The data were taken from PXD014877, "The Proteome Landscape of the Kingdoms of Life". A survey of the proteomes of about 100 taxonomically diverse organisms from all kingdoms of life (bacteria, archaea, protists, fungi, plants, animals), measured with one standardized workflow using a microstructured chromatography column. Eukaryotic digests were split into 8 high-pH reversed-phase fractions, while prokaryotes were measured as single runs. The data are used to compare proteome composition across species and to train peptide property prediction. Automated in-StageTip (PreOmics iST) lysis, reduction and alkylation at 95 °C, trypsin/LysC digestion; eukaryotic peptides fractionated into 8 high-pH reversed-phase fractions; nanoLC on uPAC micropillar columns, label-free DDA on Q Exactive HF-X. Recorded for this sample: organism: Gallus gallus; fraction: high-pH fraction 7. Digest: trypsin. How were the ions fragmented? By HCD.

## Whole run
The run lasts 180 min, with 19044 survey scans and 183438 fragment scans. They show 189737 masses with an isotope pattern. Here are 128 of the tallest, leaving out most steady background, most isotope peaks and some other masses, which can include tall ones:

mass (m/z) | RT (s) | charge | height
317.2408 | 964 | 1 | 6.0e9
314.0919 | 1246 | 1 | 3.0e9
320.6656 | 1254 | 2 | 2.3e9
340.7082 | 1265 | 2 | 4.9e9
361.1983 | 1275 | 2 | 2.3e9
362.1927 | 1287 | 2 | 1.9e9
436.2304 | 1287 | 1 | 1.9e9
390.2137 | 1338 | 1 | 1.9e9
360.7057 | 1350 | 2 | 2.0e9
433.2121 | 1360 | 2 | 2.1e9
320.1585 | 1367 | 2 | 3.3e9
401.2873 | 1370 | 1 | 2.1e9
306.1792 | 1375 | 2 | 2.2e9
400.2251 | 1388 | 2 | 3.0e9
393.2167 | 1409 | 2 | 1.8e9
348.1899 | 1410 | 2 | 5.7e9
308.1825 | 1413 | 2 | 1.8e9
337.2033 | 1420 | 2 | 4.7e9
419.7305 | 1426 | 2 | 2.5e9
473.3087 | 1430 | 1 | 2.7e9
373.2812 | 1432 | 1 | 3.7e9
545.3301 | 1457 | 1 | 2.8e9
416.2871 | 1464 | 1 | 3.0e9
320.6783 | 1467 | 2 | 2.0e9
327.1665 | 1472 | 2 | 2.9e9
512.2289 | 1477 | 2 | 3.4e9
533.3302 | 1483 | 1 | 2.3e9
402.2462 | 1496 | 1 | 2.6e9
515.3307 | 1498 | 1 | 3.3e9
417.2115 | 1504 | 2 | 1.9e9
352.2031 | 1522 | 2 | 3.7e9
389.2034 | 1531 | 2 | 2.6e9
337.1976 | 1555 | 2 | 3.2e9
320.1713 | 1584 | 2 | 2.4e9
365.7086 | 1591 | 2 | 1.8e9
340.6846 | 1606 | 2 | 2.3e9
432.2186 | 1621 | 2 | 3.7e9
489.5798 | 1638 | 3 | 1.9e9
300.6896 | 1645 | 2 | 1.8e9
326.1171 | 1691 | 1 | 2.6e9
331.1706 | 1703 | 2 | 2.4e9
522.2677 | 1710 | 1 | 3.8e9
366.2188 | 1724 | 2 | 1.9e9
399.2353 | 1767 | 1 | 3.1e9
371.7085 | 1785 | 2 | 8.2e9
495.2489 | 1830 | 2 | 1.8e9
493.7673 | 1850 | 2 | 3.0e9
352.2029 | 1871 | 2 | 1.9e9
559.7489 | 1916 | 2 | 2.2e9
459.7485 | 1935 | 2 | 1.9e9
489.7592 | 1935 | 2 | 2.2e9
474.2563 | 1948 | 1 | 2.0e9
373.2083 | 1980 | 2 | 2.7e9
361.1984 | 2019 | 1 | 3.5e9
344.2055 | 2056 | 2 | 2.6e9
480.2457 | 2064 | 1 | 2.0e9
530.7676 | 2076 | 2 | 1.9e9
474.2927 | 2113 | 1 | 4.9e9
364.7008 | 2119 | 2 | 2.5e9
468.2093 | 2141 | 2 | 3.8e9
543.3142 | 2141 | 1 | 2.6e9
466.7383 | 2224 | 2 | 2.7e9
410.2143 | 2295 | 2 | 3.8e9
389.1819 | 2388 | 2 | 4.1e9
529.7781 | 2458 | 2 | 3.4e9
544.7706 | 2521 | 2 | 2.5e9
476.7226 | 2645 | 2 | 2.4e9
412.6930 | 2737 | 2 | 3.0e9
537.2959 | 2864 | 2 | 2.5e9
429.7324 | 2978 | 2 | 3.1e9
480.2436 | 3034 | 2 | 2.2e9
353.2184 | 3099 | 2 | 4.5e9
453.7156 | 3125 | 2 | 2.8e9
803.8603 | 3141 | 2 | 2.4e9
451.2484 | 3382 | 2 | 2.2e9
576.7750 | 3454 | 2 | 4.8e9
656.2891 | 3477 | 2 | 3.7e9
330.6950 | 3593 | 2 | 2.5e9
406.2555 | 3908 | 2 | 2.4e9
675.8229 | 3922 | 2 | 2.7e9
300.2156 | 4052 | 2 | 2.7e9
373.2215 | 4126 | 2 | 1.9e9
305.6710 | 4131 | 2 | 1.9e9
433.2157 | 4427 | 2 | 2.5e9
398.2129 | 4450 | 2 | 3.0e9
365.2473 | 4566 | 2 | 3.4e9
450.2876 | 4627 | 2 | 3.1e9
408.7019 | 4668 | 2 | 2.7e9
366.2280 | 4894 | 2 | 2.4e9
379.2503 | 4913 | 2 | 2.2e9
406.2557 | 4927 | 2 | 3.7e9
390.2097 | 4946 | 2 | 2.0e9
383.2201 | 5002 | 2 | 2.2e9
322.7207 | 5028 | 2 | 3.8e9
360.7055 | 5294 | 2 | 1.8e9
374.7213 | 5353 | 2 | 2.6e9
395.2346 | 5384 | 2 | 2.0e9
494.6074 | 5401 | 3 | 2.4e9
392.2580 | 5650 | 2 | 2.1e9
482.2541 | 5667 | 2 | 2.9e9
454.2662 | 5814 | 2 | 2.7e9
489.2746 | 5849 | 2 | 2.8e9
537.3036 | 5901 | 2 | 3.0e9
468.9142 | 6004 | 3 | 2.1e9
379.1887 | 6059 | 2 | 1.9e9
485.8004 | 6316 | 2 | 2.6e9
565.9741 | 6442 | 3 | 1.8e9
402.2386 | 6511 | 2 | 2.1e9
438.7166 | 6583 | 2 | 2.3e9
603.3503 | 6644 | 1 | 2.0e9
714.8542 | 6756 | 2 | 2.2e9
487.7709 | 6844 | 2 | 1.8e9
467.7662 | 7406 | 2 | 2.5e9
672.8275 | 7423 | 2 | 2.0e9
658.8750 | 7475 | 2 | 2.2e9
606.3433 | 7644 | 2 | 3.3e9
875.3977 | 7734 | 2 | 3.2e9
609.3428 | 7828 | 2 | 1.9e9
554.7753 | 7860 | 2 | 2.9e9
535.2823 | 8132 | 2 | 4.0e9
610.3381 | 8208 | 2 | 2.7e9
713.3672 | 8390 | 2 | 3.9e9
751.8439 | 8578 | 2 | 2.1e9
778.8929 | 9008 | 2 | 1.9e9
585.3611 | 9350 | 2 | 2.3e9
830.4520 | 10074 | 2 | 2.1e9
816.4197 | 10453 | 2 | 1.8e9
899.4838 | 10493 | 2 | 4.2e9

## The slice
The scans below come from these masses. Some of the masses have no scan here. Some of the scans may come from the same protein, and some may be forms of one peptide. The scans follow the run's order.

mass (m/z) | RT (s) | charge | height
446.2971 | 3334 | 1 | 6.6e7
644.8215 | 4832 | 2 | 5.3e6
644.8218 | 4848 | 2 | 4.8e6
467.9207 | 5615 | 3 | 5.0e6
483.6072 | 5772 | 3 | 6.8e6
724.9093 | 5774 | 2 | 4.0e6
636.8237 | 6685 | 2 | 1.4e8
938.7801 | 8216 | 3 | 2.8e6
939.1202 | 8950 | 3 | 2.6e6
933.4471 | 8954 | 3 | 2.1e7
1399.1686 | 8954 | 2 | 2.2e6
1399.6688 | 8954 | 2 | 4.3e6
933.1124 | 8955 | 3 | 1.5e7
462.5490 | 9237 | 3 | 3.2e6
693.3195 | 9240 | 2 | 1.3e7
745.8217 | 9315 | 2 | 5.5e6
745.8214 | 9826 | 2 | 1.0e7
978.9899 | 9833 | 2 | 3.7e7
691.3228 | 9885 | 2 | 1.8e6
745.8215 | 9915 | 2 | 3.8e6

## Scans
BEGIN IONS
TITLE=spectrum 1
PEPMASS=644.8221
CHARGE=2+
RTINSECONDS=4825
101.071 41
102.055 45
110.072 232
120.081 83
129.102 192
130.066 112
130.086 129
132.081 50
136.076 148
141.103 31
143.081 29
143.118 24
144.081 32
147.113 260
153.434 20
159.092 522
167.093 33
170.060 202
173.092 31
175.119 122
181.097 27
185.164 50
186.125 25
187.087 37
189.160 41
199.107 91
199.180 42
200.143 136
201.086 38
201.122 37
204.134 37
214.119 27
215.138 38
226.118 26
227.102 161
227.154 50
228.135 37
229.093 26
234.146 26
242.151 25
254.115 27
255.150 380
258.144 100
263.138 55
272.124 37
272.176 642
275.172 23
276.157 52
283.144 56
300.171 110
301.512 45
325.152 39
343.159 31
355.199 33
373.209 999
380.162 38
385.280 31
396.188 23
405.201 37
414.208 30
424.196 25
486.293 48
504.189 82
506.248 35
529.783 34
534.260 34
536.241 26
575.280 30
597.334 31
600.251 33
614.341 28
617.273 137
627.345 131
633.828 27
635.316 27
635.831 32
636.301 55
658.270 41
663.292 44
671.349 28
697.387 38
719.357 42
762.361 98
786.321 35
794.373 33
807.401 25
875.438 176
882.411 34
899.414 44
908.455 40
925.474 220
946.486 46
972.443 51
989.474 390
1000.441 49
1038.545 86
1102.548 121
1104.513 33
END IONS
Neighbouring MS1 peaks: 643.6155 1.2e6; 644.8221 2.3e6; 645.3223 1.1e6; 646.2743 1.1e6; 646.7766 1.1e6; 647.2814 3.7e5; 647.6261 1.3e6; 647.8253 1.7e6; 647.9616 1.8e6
Assignment: WLNNM[Oxidation]QIPEK
Match confidence: 99%
From: Spectrin beta chain (SPTBN1, A0A1D5P797)
Labelled peaks:
101.07,Q immonium
102.06,E immonium
129.10,y_1-H2O
130.09,y_1-NH3
147.11,y_1
159.09,W immonium
199.11,internal PE-CO
227.10,internal PE
228.14,internal LN
229.09,internal NN
242.15,internal QI
258.14,y_2-H2O
272.18,a_2
276.16,y_2
300.17,b_2
355.20,y_3-H2O
373.21,y_3
414.21,b_3
486.29,y_4
504.19,internal NNM[Oxidation]Q
597.33,y_5-NH3
636.30,parent-NH3^2
658.27,b_5-NH3
697.39,y_6-CH4SO
786.32,b_6-NH3
875.44,y_7
899.41,b_7-NH3
925.47,y_8-CH4SO
972.44,y_8-NH3
989.47,y_8
1102.55,y_9

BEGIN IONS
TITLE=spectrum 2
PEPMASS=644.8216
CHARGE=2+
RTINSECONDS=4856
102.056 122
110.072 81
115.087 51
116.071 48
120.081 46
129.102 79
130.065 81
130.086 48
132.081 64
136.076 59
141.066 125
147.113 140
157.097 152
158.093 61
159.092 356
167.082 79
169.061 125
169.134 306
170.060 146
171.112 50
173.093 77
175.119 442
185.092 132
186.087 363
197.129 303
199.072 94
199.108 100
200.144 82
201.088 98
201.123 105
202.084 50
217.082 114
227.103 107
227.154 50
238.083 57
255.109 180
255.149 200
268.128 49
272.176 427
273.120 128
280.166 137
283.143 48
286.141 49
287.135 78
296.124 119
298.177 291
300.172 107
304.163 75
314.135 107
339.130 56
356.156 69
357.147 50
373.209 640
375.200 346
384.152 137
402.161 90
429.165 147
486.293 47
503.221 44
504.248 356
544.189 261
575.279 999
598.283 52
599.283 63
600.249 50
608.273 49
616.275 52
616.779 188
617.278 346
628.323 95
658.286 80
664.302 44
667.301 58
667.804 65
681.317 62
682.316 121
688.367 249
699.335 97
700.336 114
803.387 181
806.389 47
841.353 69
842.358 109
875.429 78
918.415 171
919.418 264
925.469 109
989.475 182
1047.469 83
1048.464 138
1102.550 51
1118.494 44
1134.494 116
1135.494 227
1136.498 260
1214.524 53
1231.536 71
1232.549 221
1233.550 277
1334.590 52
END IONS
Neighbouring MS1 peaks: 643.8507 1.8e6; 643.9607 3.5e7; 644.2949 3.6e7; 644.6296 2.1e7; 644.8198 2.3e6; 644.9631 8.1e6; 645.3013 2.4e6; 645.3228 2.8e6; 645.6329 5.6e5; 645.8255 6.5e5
Same precursor as scan 1. Shared peaks include that scan's b_2, y_1, y_3, y_4, y_7, y_8 and y_9.
Assignment: WLNNM[Oxidation]QIPEK
Match confidence: 90%
From: Spectrin beta chain (SPTBN1, A0A1D5P797)
Labelled peaks:
102.06,E immonium
129.10,y_1-H2O
130.09,y_1-NH3
147.11,y_1
159.09,W immonium
272.18,a_2
300.17,b_2
373.21,y_3
486.29,y_4
875.43,y_7
989.48,y_8
1102.55,y_9
Apparently also in the isolation window: ANSEPVTPSEDDIAEAER, 3+, precursor 643.96. Ions: y_1 175.12, b_2 186.09, b_3 273.12, y_2 304.16, y_3 375.20, b_4 402.16, y_5 575.28, b_6 598.28, y_6 688.37, b_7 699.34, y_7 803.39, y_8 918.42, y_9 1047.47, y_10 1134.49

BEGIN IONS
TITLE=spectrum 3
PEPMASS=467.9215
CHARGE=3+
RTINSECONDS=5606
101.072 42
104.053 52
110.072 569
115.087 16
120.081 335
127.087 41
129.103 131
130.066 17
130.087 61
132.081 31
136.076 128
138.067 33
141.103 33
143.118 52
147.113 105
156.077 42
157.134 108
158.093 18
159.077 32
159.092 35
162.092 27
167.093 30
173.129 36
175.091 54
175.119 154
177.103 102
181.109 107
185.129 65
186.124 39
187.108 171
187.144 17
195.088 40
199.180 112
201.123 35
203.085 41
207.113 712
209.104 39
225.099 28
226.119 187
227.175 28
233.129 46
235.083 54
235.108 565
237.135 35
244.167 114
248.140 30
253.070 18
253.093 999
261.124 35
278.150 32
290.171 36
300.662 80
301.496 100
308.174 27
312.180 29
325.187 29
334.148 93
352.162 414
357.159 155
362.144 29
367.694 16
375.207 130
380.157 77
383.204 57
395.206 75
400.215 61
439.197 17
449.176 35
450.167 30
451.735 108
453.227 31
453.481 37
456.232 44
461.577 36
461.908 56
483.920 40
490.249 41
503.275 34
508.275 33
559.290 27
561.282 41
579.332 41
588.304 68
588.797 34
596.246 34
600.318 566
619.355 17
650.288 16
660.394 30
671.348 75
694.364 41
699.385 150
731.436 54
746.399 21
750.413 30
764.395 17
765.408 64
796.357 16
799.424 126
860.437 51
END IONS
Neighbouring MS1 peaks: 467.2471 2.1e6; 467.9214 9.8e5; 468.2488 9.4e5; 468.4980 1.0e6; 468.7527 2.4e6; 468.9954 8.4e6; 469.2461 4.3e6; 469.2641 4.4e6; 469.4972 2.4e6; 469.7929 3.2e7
Assignment: LISDINK[Carbamidomethyl]AWER
Match confidence: 40%
From: Spectrin beta chain (SPTBN1, A0A1D5P797) (or a close relative), if the peptide is right
Labelled peaks:
158.09,y_1-NH3
159.09,W immonium
175.12,y_1
199.18,a_2
227.18,b_2
490.25,y_3
561.28,y_4
588.30,y_9^2
746.40,y_5
860.44,y_6

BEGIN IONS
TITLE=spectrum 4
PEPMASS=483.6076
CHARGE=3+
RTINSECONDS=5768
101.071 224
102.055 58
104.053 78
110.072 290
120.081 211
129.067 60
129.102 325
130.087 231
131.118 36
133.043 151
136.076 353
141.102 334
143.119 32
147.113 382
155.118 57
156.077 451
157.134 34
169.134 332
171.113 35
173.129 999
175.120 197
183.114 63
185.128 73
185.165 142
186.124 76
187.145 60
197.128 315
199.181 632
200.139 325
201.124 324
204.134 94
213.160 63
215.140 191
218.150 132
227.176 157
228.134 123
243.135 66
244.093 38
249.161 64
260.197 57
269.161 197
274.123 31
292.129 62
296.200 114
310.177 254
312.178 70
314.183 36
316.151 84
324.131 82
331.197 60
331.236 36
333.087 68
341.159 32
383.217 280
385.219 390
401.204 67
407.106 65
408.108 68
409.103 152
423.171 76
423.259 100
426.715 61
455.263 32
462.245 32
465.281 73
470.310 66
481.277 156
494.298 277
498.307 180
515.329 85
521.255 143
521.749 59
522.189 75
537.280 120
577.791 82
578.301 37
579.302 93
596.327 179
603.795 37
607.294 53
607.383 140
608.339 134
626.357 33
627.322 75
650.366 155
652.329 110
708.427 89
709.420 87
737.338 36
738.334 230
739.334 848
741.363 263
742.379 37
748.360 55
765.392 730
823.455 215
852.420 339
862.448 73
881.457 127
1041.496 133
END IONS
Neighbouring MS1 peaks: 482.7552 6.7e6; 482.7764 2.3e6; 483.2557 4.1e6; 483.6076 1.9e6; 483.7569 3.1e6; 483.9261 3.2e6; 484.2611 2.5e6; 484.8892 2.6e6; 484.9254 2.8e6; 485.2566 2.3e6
Assignment: K[Carbamidomethyl]QALQDTLALYK
Match confidence: 55%
Runners-up: [Carbamidomethyl]-KQALQDTLALYK (confidence 35%)
The site of the modification is ambiguous.
From: Spectrin beta chain (SPTBN1, A0A1D5P797)
Labelled peaks under the best match:
101.07,Q immonium
129.10,y_1-H2O
130.09,y_1-NH3
136.08,Y immonium
147.11,y_1
310.18,y_2
314.18,b_2
385.22,b_3
423.26,y_3
470.31,a_4
481.28,b_4-NH3
494.30,y_4
498.31,b_4
607.38,y_5
626.36,b_5
708.43,y_6
823.46,y_7

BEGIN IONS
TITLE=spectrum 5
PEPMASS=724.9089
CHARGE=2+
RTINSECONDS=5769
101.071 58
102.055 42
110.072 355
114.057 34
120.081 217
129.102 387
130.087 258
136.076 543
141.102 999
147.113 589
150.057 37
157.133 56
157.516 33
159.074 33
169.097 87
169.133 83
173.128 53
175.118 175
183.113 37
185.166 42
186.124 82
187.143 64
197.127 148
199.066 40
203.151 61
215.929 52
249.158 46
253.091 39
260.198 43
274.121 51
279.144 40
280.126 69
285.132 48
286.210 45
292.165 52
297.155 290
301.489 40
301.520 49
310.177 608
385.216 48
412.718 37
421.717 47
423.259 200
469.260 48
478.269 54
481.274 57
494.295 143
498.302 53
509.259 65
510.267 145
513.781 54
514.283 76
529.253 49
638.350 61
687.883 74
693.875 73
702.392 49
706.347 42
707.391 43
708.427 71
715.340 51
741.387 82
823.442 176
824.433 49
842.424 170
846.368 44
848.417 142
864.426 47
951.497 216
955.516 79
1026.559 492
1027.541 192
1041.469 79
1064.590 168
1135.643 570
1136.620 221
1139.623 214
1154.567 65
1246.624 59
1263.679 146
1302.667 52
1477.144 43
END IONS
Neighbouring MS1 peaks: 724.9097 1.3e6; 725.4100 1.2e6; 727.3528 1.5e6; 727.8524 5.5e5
Assignment: K[Carbamidomethyl]QALQDTLALYK
Match confidence: 85%
From: Spectrin beta chain (SPTBN1, A0A1D5P797)
Labelled peaks:
101.07,Q immonium
129.10,y_1-H2O
130.09,y_1-NH3
136.08,Y immonium
147.11,y_1
292.17,y_2-H2O
297.16,b_2-NH3
310.18,y_2
385.22,b_3
412.72,b_7-H2O^2
421.72,b_7^2
423.26,y_3
469.26,b_8-H2O^2
478.27,b_8^2
481.27,b_4-NH3
494.30,y_4
498.30,b_4
513.78,b_9^2
708.43,y_6
741.39,b_6
823.44,y_7
824.43,b_7-H2O
842.42,b_7
951.50,y_8
955.52,b_8
1026.56,b_9
1064.59,y_9
1135.64,y_10
1139.62,b_10
1263.68,y_11

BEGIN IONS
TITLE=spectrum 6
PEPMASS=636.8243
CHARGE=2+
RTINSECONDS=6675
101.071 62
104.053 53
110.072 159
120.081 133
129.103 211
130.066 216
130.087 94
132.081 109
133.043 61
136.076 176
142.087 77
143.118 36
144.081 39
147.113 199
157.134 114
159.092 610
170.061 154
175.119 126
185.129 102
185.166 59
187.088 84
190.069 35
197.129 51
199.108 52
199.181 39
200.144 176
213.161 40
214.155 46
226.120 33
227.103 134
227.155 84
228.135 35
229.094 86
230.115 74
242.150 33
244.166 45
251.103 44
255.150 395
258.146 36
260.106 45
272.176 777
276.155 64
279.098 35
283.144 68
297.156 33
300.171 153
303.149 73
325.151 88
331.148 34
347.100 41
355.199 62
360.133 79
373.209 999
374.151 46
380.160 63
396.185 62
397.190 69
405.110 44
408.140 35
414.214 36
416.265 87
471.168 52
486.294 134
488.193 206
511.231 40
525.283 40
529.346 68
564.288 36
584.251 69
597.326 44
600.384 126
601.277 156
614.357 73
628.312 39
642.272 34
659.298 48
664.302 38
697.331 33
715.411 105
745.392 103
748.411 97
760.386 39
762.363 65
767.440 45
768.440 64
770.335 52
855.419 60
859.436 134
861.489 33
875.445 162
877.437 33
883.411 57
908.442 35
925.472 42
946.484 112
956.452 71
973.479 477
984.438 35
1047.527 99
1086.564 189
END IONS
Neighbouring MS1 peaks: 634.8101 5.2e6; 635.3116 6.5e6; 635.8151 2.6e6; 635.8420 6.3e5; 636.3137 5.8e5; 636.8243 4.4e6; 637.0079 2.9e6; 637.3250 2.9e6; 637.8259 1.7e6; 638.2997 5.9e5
Relative to scan 2, the neutral mass is about 15.99 Da lighter. Recurring here: that scan's b_2, y_1, y_3 and y_4. Moved by the same mass: scan 2's y_7 to 859.44, y_8 to 973.48, y_9 to 1086.56.
Assignment: WLNNMQIPEK
Match confidence: 99%
From: Spectrin beta chain (SPTBN1, A0A1D5P797)
Labelled peaks:
101.07,Q immonium
104.05,M immonium
129.10,y_1-H2O
130.09,y_1-NH3
147.11,y_1
159.09,W immonium
199.11,internal PE-CO
214.16,internal QI-CO
227.10,internal PE
228.14,internal LN
229.09,internal NN
242.15,internal QI
258.15,y_2-H2O
260.11,internal MQ
272.18,a_2
276.16,y_2
300.17,b_2
355.20,y_3-H2O
360.13,internal NNM
373.21,y_3
374.15,internal NMQ
397.19,b_3-NH3
414.21,b_3
486.29,y_4
488.19,internal NNMQ
511.23,b_4-NH3
597.33,y_5-NH3
614.36,y_5
628.31,parent-NH3^2
642.27,b_5-NH3
659.30,b_5
745.39,y_6
770.34,b_6-NH3
859.44,y_7
883.41,b_7-NH3
956.45,y_8-NH3
973.48,y_8
1086.56,y_9

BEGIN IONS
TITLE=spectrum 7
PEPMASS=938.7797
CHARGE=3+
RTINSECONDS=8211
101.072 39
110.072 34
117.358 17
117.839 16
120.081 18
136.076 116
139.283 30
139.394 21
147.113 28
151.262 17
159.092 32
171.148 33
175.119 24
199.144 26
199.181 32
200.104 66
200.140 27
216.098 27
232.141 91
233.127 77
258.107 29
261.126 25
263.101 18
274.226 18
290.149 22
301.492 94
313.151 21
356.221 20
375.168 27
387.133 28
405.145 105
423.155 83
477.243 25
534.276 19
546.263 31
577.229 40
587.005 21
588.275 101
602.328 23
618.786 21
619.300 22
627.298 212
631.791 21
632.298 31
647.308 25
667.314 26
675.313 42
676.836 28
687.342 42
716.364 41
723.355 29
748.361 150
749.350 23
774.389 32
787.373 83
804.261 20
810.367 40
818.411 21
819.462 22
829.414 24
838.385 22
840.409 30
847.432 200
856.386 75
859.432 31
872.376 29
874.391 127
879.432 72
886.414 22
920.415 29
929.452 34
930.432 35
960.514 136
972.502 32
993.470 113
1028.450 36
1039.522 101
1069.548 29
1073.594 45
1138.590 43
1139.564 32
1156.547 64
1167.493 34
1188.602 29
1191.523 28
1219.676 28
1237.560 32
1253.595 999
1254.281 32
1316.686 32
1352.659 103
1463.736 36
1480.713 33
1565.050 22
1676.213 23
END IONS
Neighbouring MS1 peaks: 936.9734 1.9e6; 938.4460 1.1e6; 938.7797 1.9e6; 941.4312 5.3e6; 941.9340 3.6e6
Assignment: STSM[Oxidation]PGPLSPGYAAQVPYNYNQLEGR via the M+1 peak
Match confidence: 99%
From: Spectrin beta chain (SPTBN1, A0A1D5P797)
Labelled peaks:
101.07,Q immonium
136.08,Y immonium
175.12,y_1
200.10,internal AQ
232.14,y_2
233.13,internal PY-CO
258.11,b_3-H2O
261.13,internal PY
375.17,internal PYN
405.15,b_4-H2O
423.16,b_4
577.23,b_6
588.28,internal PGYAAQ
602.33,y_5
618.79,y_10-NH3^2
627.30,y_10^2
676.84,y_11^2
716.36,y_6
787.37,b_8
856.39,b_9-H2O
874.39,b_9
879.43,y_7
993.47,y_8
1156.55,y_9
1191.52,b_12
1253.60,y_10
1352.66,y_11
1480.71,y_12

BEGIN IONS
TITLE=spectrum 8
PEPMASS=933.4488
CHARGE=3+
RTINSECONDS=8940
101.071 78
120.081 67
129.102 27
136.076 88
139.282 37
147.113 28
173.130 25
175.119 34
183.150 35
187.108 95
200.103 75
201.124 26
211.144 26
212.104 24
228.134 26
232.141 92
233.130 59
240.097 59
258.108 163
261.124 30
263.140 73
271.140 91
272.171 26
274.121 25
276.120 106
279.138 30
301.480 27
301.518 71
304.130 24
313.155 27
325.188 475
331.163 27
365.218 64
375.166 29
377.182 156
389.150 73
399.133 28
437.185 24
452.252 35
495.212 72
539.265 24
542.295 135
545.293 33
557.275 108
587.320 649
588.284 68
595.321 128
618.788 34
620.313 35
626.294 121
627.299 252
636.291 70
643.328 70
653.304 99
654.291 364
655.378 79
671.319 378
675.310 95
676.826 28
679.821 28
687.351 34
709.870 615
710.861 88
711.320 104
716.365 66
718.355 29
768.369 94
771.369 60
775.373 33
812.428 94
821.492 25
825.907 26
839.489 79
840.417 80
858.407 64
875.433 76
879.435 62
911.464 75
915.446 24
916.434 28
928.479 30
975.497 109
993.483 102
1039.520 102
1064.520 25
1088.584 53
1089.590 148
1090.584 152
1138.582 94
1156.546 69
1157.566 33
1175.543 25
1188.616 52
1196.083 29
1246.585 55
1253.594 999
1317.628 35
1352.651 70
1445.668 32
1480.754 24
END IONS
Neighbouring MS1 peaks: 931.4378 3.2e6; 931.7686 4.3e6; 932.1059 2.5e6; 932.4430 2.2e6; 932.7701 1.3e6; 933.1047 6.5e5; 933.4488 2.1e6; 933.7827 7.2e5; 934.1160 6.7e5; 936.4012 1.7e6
Assignment: STSMPGPLSPGYAAQVPYNYNQLEGR via the M+1 peak
Match confidence: 99%
From: Spectrin beta chain (SPTBN1, A0A1D5P797)
Labelled peaks:
101.07,Q immonium
136.08,Y immonium
175.12,y_1
232.14,y_2
258.11,b_3-H2O
271.14,internal AAQ
276.12,b_3
325.19,internal QVP
365.22,internal PGPL
375.17,internal PYN
389.15,b_4-H2O
452.25,internal PGPLS
618.79,y_10-NH3^2
627.30,y_10^2
676.83,y_11^2
716.37,y_6
771.37,b_8
858.41,b_9
879.44,y_7
993.48,y_8
1156.55,y_9
1175.54,b_12
1196.08,y_22^2
1246.59,b_13
1253.59,y_10
1317.63,b_14
1352.65,y_11
1445.67,b_15

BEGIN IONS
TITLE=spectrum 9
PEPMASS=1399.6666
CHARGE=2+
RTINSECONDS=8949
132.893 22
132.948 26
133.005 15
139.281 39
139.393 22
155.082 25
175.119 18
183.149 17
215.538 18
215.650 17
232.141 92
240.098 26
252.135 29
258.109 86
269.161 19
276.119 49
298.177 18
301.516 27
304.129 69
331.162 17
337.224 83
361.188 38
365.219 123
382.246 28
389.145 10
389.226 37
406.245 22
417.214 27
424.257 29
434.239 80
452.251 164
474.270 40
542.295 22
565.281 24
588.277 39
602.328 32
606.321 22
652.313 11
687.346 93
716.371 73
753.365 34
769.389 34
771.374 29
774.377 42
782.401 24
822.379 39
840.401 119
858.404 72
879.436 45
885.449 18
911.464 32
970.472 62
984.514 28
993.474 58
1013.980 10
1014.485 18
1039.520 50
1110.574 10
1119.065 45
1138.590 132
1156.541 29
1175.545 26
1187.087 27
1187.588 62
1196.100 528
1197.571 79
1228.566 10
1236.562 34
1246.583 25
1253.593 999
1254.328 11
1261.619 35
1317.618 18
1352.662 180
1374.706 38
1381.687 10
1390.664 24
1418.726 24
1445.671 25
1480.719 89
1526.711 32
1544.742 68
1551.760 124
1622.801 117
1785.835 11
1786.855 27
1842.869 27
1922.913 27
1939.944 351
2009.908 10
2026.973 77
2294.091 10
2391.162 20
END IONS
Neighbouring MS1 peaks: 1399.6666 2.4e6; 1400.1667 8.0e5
Assignment: STSMPGPLSPGYAAQVPYNYNQLEGR via the M+1 peak
Match confidence: 99%
From: Spectrin beta chain (SPTBN1, A0A1D5P797)
Labelled peaks:
155.08,internal PG
175.12,y_1
232.14,y_2
252.14,internal PGP
258.11,b_3-H2O
276.12,b_3
298.18,internal PLS
361.19,y_3
365.22,internal PGPL
389.15,b_4-H2O
452.25,internal PGPLS
474.27,y_4
588.28,internal PGYAAQ
602.33,y_5
716.37,y_6
753.37,b_8-H2O
771.37,b_8
840.40,b_9-H2O
858.40,b_9
879.44,y_7
970.47,y_17^2
993.47,y_8
1013.98,y_18^2
1014.49,y_18^2 iso1
1119.07,y_20^2
1156.54,y_9
1175.55,b_12
1187.09,y_22-H2O^2
1187.59,y_22-NH3^2
1196.10,y_22^2
1228.57,b_13-H2O
1236.56,y_10-NH3
1246.58,b_13
1253.59,y_10
1261.62,y_23^2
1317.62,b_14
1352.66,y_11
1390.66,parent-NH3^2
1445.67,b_15
1480.72,y_12
1544.74,b_16
1551.76,y_13
1622.80,y_14
1785.84,y_15
1786.86,b_18-H2O
1842.87,y_16
1922.91,y_17-NH3
1939.94,y_17
2026.97,y_18
2391.16,y_22

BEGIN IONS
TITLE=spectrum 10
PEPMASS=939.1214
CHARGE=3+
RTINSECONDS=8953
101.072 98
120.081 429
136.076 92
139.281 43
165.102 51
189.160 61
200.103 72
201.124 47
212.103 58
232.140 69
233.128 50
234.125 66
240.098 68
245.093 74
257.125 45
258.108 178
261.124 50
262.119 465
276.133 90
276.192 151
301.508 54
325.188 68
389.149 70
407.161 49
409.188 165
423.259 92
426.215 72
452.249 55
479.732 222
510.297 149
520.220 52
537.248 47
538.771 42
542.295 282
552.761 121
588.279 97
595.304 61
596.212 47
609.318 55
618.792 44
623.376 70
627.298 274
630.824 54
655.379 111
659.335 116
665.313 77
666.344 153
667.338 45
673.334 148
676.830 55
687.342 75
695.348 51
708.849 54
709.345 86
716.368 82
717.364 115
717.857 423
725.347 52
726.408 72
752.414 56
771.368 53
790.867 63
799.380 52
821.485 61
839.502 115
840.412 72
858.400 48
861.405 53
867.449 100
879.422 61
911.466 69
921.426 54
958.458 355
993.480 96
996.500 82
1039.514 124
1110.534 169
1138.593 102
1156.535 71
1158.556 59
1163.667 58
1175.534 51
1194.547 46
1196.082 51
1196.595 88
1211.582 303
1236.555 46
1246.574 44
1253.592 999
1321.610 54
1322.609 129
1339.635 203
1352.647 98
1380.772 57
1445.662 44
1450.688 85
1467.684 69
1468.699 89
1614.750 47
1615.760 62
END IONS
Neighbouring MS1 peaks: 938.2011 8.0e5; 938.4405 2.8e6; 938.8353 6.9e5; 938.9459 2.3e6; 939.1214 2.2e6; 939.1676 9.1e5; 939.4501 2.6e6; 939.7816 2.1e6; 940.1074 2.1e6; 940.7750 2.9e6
Assignment: STSMPGPLSP[Oxidation]GYAAQVPYNYNQLEGR via the M+2 peak
Match confidence: 80%
Runners-up: STSM[Oxidation]PGPLSPGYAAQVPYNYNQLEGR via the M+2 peak (confidence 5%)
The site of the modification is ambiguous.
From: Spectrin beta chain (SPTBN1, A0A1D5P797)
Labelled peaks under the best match:
101.07,Q immonium
136.08,Y immonium
232.14,y_2
258.11,b_3-H2O
325.19,internal QVP
389.15,b_4-H2O
407.16,b_4
452.25,internal PGPLS
618.79,y_10-NH3^2
627.30,y_10^2
676.83,y_11^2
716.37,y_6
771.37,b_8
858.40,b_9
879.42,y_7
993.48,y_8
1156.54,y_9
1236.56,y_10-NH3
1253.59,y_10
1352.65,y_11

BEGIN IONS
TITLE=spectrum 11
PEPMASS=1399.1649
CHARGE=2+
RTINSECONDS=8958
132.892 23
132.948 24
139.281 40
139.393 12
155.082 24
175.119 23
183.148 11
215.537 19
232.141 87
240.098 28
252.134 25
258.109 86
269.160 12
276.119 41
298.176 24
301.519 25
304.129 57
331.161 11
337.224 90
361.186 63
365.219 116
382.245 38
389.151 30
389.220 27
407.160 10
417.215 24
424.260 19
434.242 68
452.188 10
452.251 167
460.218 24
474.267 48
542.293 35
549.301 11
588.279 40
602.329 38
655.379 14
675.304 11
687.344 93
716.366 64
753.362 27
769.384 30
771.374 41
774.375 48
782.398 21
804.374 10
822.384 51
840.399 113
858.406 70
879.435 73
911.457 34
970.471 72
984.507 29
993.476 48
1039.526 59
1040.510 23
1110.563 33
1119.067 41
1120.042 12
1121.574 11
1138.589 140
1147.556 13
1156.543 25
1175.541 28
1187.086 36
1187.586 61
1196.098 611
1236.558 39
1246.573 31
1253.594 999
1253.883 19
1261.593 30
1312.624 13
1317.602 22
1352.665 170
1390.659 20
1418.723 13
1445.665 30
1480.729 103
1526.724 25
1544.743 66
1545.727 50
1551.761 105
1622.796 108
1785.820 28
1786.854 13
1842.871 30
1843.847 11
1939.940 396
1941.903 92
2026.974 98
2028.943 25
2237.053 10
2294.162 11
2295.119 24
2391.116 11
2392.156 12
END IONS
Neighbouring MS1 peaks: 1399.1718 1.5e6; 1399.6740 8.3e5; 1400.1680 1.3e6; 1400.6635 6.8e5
Assignment: STSMPGPLSPGYAAQVPYNYNQLEGR
Match confidence: 99%
From: Spectrin beta chain (SPTBN1, A0A1D5P797)
Labelled peaks:
155.08,internal PG
175.12,y_1
232.14,y_2
252.13,internal PGP
258.11,b_3-H2O
276.12,b_3
298.18,internal PLS
361.19,y_3
365.22,internal PGPL
389.15,b_4-H2O
407.16,b_4
452.25,internal PGPLS
460.22,internal PGYAA
474.27,y_4
549.30,internal PGPLSP
588.28,internal PGYAAQ
602.33,y_5
716.37,y_6
753.36,b_8-H2O
771.37,b_8
840.40,b_9-H2O
858.41,b_9
879.44,y_7
970.47,y_17^2
993.48,y_8
1119.07,y_20^2
1147.56,y_21^2
1156.54,y_9
1175.54,b_12
1187.09,y_22-H2O^2
1187.59,y_22-NH3^2
1196.10,y_22^2
1236.56,y_10-NH3
1246.57,b_13
1253.59,y_10
1317.60,b_14
1352.67,y_11
1390.66,parent-NH3^2
1445.67,b_15
1480.73,y_12
1526.72,b_16-H2O
1544.74,b_16
1551.76,y_13
1622.80,y_14
1786.85,b_18-H2O
1842.87,y_16
1939.94,y_17
2026.97,y_18

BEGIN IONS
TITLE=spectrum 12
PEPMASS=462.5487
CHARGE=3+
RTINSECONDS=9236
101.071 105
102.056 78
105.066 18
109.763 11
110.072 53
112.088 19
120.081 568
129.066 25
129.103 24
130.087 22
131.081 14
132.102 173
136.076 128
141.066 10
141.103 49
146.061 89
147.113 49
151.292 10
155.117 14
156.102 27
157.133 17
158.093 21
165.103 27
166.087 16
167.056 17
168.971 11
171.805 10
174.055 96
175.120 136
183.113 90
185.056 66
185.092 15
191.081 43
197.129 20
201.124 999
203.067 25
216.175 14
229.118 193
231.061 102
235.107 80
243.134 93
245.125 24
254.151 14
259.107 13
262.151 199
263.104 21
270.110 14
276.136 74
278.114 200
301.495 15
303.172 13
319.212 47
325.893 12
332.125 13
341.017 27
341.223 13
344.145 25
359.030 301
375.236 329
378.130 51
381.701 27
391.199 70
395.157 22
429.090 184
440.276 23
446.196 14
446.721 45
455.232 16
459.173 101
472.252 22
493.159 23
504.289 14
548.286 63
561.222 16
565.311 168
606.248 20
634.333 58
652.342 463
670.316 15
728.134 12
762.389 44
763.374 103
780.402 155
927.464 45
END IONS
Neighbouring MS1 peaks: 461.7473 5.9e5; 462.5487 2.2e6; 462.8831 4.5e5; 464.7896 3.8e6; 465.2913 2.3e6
Assignment: DLDDFQSW[Trp->Kynurenin]LSR
Match confidence: 90%
From: Spectrin beta chain (SPTBN1, A0A1D5P797)
Labelled peaks:
101.07,Q immonium
112.09,R-NH3 immonium
120.08,F immonium
158.09,y_1-NH3
175.12,y_1
201.12,a_2
203.07,internal DD-CO
229.12,b_2
231.06,internal DD
235.11,internal DF-CO
245.13,y_2-NH3
262.15,y_2
263.10,internal DF
276.14,internal FQ
278.11,internal SW[Trp->Kynurenin]
344.15,b_3
375.24,y_3
378.13,internal DDF
381.70,y_6-H2O^2
391.20,internal SW[Trp->Kynurenin]L
455.23,y_7-H2O^2
459.17,b_4
548.29,y_4-NH3
565.31,y_4
606.25,b_5
634.33,y_5-H2O
652.34,y_5
762.39,y_6-H2O
763.37,y_6-NH3
780.40,y_6
927.46,y_7

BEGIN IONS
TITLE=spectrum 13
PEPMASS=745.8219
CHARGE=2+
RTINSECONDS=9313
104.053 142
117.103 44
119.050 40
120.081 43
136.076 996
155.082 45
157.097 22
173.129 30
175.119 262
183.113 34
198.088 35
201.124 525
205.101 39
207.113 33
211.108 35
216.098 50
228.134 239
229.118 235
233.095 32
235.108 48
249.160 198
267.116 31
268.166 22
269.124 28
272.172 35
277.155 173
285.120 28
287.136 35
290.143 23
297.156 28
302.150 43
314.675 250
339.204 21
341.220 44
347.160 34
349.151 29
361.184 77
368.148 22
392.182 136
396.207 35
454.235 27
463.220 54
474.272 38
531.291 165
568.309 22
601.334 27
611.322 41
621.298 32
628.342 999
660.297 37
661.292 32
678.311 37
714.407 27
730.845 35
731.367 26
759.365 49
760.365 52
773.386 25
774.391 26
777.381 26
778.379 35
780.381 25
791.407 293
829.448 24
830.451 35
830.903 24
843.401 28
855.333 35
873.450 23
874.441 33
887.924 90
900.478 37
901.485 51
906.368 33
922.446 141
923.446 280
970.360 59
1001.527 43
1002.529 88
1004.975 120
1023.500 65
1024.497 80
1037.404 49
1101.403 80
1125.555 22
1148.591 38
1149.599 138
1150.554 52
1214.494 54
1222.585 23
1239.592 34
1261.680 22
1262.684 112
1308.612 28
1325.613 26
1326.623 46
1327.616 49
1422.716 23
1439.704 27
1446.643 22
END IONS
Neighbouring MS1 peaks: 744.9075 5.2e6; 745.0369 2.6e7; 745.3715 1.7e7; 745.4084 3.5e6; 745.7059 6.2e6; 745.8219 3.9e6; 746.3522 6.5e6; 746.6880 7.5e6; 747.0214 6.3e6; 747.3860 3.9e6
Assignment: LYIMDWM[Oxidation]DEMK
Match confidence: 20%
Runners-up: LYIMDWMDEM[Oxidation]K (confidence 20%)
The site of the modification is ambiguous.
From: Spectrin beta chain (SPTBN1, A0A1D5P797), if the peptide is right
Labelled peaks under the best match:
104.05,M immonium
136.08,Y immonium
249.16,a_2
277.16,b_2
855.33,y_6
906.37,y_7-CH4SO
970.36,y_7
1037.40,y_8-CH4SO
1101.40,y_8
1214.49,y_9

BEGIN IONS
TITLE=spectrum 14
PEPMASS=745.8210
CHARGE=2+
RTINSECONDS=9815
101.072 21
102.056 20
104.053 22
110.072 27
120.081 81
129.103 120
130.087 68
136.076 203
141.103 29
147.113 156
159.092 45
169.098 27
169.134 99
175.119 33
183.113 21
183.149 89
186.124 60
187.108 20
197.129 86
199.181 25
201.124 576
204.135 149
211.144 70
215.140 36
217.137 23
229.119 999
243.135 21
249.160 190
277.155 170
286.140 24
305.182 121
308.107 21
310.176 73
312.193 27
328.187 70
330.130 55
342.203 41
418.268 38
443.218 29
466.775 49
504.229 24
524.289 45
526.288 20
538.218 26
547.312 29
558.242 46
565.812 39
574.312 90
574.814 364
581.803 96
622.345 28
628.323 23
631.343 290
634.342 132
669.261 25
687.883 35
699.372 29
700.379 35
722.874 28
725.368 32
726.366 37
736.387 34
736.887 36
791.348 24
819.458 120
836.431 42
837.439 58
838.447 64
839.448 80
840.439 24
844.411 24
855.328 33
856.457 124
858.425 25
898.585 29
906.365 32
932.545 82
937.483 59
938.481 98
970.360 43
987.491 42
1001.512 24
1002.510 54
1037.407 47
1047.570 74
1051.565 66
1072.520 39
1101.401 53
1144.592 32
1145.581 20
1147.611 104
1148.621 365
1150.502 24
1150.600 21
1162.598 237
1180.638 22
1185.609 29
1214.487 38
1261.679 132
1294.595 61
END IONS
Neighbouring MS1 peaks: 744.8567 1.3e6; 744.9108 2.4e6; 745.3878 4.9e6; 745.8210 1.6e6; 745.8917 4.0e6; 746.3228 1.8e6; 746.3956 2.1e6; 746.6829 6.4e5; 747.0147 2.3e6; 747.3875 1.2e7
Assignment: LYIMDWMDEM[Oxidation]K
Match confidence: 80%
Runners-up: LYIMDWM[Oxidation]DEMK (confidence 10%)
The site of the modification is ambiguous.
From: Spectrin beta chain (SPTBN1, A0A1D5P797)
Labelled peaks under the best match:
102.06,E immonium
104.05,M immonium
129.10,y_1-H2O
130.09,y_1-NH3
136.08,Y immonium
147.11,y_1
159.09,W immonium
249.16,a_2
277.16,b_2
538.22,y_4
669.26,y_5
855.33,y_6
906.37,y_7-CH4SO
970.36,y_7
1037.41,y_8-CH4SO
1101.40,y_8
1214.49,y_9

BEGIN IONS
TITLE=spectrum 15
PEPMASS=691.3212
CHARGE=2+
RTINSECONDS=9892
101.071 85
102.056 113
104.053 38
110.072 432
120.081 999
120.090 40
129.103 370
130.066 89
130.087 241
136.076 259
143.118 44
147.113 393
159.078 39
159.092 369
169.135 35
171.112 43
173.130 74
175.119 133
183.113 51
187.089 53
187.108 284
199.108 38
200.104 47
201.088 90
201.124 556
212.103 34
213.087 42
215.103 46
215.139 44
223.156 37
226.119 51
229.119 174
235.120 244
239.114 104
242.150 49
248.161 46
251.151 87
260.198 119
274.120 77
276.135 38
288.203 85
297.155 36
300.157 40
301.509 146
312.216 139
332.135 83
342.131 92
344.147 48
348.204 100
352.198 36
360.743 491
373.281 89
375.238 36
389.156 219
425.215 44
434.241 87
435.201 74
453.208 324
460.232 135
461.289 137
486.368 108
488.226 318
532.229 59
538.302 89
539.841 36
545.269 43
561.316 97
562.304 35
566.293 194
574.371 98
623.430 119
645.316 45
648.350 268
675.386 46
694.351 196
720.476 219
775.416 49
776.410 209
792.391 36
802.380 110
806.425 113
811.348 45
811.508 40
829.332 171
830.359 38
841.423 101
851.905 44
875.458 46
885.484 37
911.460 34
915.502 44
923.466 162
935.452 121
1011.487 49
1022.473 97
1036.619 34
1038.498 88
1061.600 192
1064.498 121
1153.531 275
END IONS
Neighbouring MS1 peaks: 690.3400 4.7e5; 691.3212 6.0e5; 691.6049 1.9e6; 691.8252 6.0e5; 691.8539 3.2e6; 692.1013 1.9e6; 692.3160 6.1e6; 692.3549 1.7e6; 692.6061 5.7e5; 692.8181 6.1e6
Against scan 12, this peptide measures about 4.00 Da lighter. Shared peaks include scan 12's b_2, b_3, y_1 and y_3. Moved by the same mass: scan 12's y_4 to 561.32, y_5 to 648.35, y_6 to 776.41, y_7 to 923.47.
Assignment: DLDDFQSWLSR
Match confidence: 98%
From: Spectrin beta chain (SPTBN1, A0A1D5P797)
Labelled peaks:
101.07,Q immonium
120.08,F immonium
159.09,W immonium
175.12,y_1
201.12,a_2
229.12,b_2
344.15,b_3
375.24,y_3
561.32,y_4
648.35,y_5
776.41,y_6
923.47,y_7
1038.50,y_8
1153.53,y_9

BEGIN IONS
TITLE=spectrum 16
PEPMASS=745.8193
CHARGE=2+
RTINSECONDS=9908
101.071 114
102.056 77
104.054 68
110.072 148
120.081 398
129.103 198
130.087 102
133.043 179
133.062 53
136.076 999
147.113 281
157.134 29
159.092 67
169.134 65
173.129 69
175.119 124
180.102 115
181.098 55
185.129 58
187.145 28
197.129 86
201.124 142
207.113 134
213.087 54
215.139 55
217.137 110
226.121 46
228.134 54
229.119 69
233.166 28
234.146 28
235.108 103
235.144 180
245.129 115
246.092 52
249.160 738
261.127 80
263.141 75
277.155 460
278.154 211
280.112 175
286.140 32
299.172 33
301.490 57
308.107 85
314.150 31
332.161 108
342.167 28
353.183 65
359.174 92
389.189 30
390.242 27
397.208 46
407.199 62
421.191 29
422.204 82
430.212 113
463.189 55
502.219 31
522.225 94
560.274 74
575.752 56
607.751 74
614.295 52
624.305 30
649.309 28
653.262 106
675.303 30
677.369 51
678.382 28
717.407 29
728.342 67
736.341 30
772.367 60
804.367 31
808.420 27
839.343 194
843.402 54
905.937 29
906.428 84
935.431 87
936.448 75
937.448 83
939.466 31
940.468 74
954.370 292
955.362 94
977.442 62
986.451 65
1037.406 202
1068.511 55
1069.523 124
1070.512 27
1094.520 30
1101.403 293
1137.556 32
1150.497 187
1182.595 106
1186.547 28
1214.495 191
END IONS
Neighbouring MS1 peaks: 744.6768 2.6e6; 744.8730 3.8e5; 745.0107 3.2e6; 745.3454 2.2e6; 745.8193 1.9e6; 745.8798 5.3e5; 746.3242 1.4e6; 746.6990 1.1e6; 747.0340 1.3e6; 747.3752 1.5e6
Assignment: LYIM[Oxidation]DWMDEMK
Match confidence: 99%
From: Spectrin beta chain (SPTBN1, A0A1D5P797)
Labelled peaks:
102.06,E immonium
104.05,M immonium
129.10,y_1-H2O
130.09,y_1-NH3
136.08,Y immonium
147.11,y_1
159.09,W immonium
249.16,a_2
261.13,y_2-NH3
277.16,b_2
278.15,y_2
389.19,y_3-H2O
390.24,b_3
407.20,y_3
522.23,y_4
575.75,y_9-CH4SO^2
607.75,y_9^2
653.26,y_5
839.34,y_6
954.37,y_7
1037.41,y_8-CH4SO
1101.40,y_8
1150.50,y_9-CH4SO
1214.50,y_9

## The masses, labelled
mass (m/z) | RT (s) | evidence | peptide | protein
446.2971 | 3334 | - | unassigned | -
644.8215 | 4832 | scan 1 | WLNNM[Oxidation]QIPEK | SPTBN1
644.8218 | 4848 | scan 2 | WLNNM[Oxidation]QIPEK | SPTBN1
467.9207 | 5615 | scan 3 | LISDINK[Carbamidomethyl]AWER (only a guess) | SPTBN1 (or a close relative), if the peptide is right
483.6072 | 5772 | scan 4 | K[Carbamidomethyl]QALQDTLALYK (site uncertain) | SPTBN1
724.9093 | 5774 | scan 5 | K[Carbamidomethyl]QALQDTLALYK | SPTBN1
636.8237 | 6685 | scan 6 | WLNNMQIPEK | SPTBN1
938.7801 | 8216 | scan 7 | STSM[Oxidation]PGPLSPGYAAQVPYNYNQLEGR via the M+1 peak | SPTBN1
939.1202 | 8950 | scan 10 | STSMPGPLSP[Oxidation]GYAAQVPYNYNQLEGR via the M+2 peak (site uncertain) | SPTBN1
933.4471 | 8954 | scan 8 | STSMPGPLSPGYAAQVPYNYNQLEGR via the M+1 peak | SPTBN1
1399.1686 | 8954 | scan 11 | STSMPGPLSPGYAAQVPYNYNQLEGR | SPTBN1
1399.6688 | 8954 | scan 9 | STSMPGPLSPGYAAQVPYNYNQLEGR via the M+1 peak | SPTBN1
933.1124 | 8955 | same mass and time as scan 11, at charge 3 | STSMPGPLSPGYAAQVPYNYNQLEGR | SPTBN1
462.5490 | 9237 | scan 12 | DLDDFQSW[Trp->Kynurenin]LSR | SPTBN1
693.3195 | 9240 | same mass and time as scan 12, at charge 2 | DLDDFQSW[Trp->Kynurenin]LSR | SPTBN1
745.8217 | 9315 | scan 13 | LYIMDWM[Oxidation]DEMK (only a guess) | SPTBN1, if the peptide is right
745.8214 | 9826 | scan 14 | LYIMDWMDEM[Oxidation]K (site uncertain) | SPTBN1
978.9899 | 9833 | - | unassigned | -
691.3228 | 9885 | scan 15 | DLDDFQSWLSR | SPTBN1
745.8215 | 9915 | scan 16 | LYIM[Oxidation]DWMDEMK | SPTBN1

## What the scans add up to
- Scans 1, 2, 4, 5, 6, 7, 8, 9, 10, 11, 12, 14, 15 and 16: 5 peptides of Spectrin beta chain (SPTBN1, A0A1D5P797). These scans cover residues 6-31, 525-535, 829-840, 858-867 and 1057-1067 of its 2349 residues. Scans 3 and 13 may belong here too.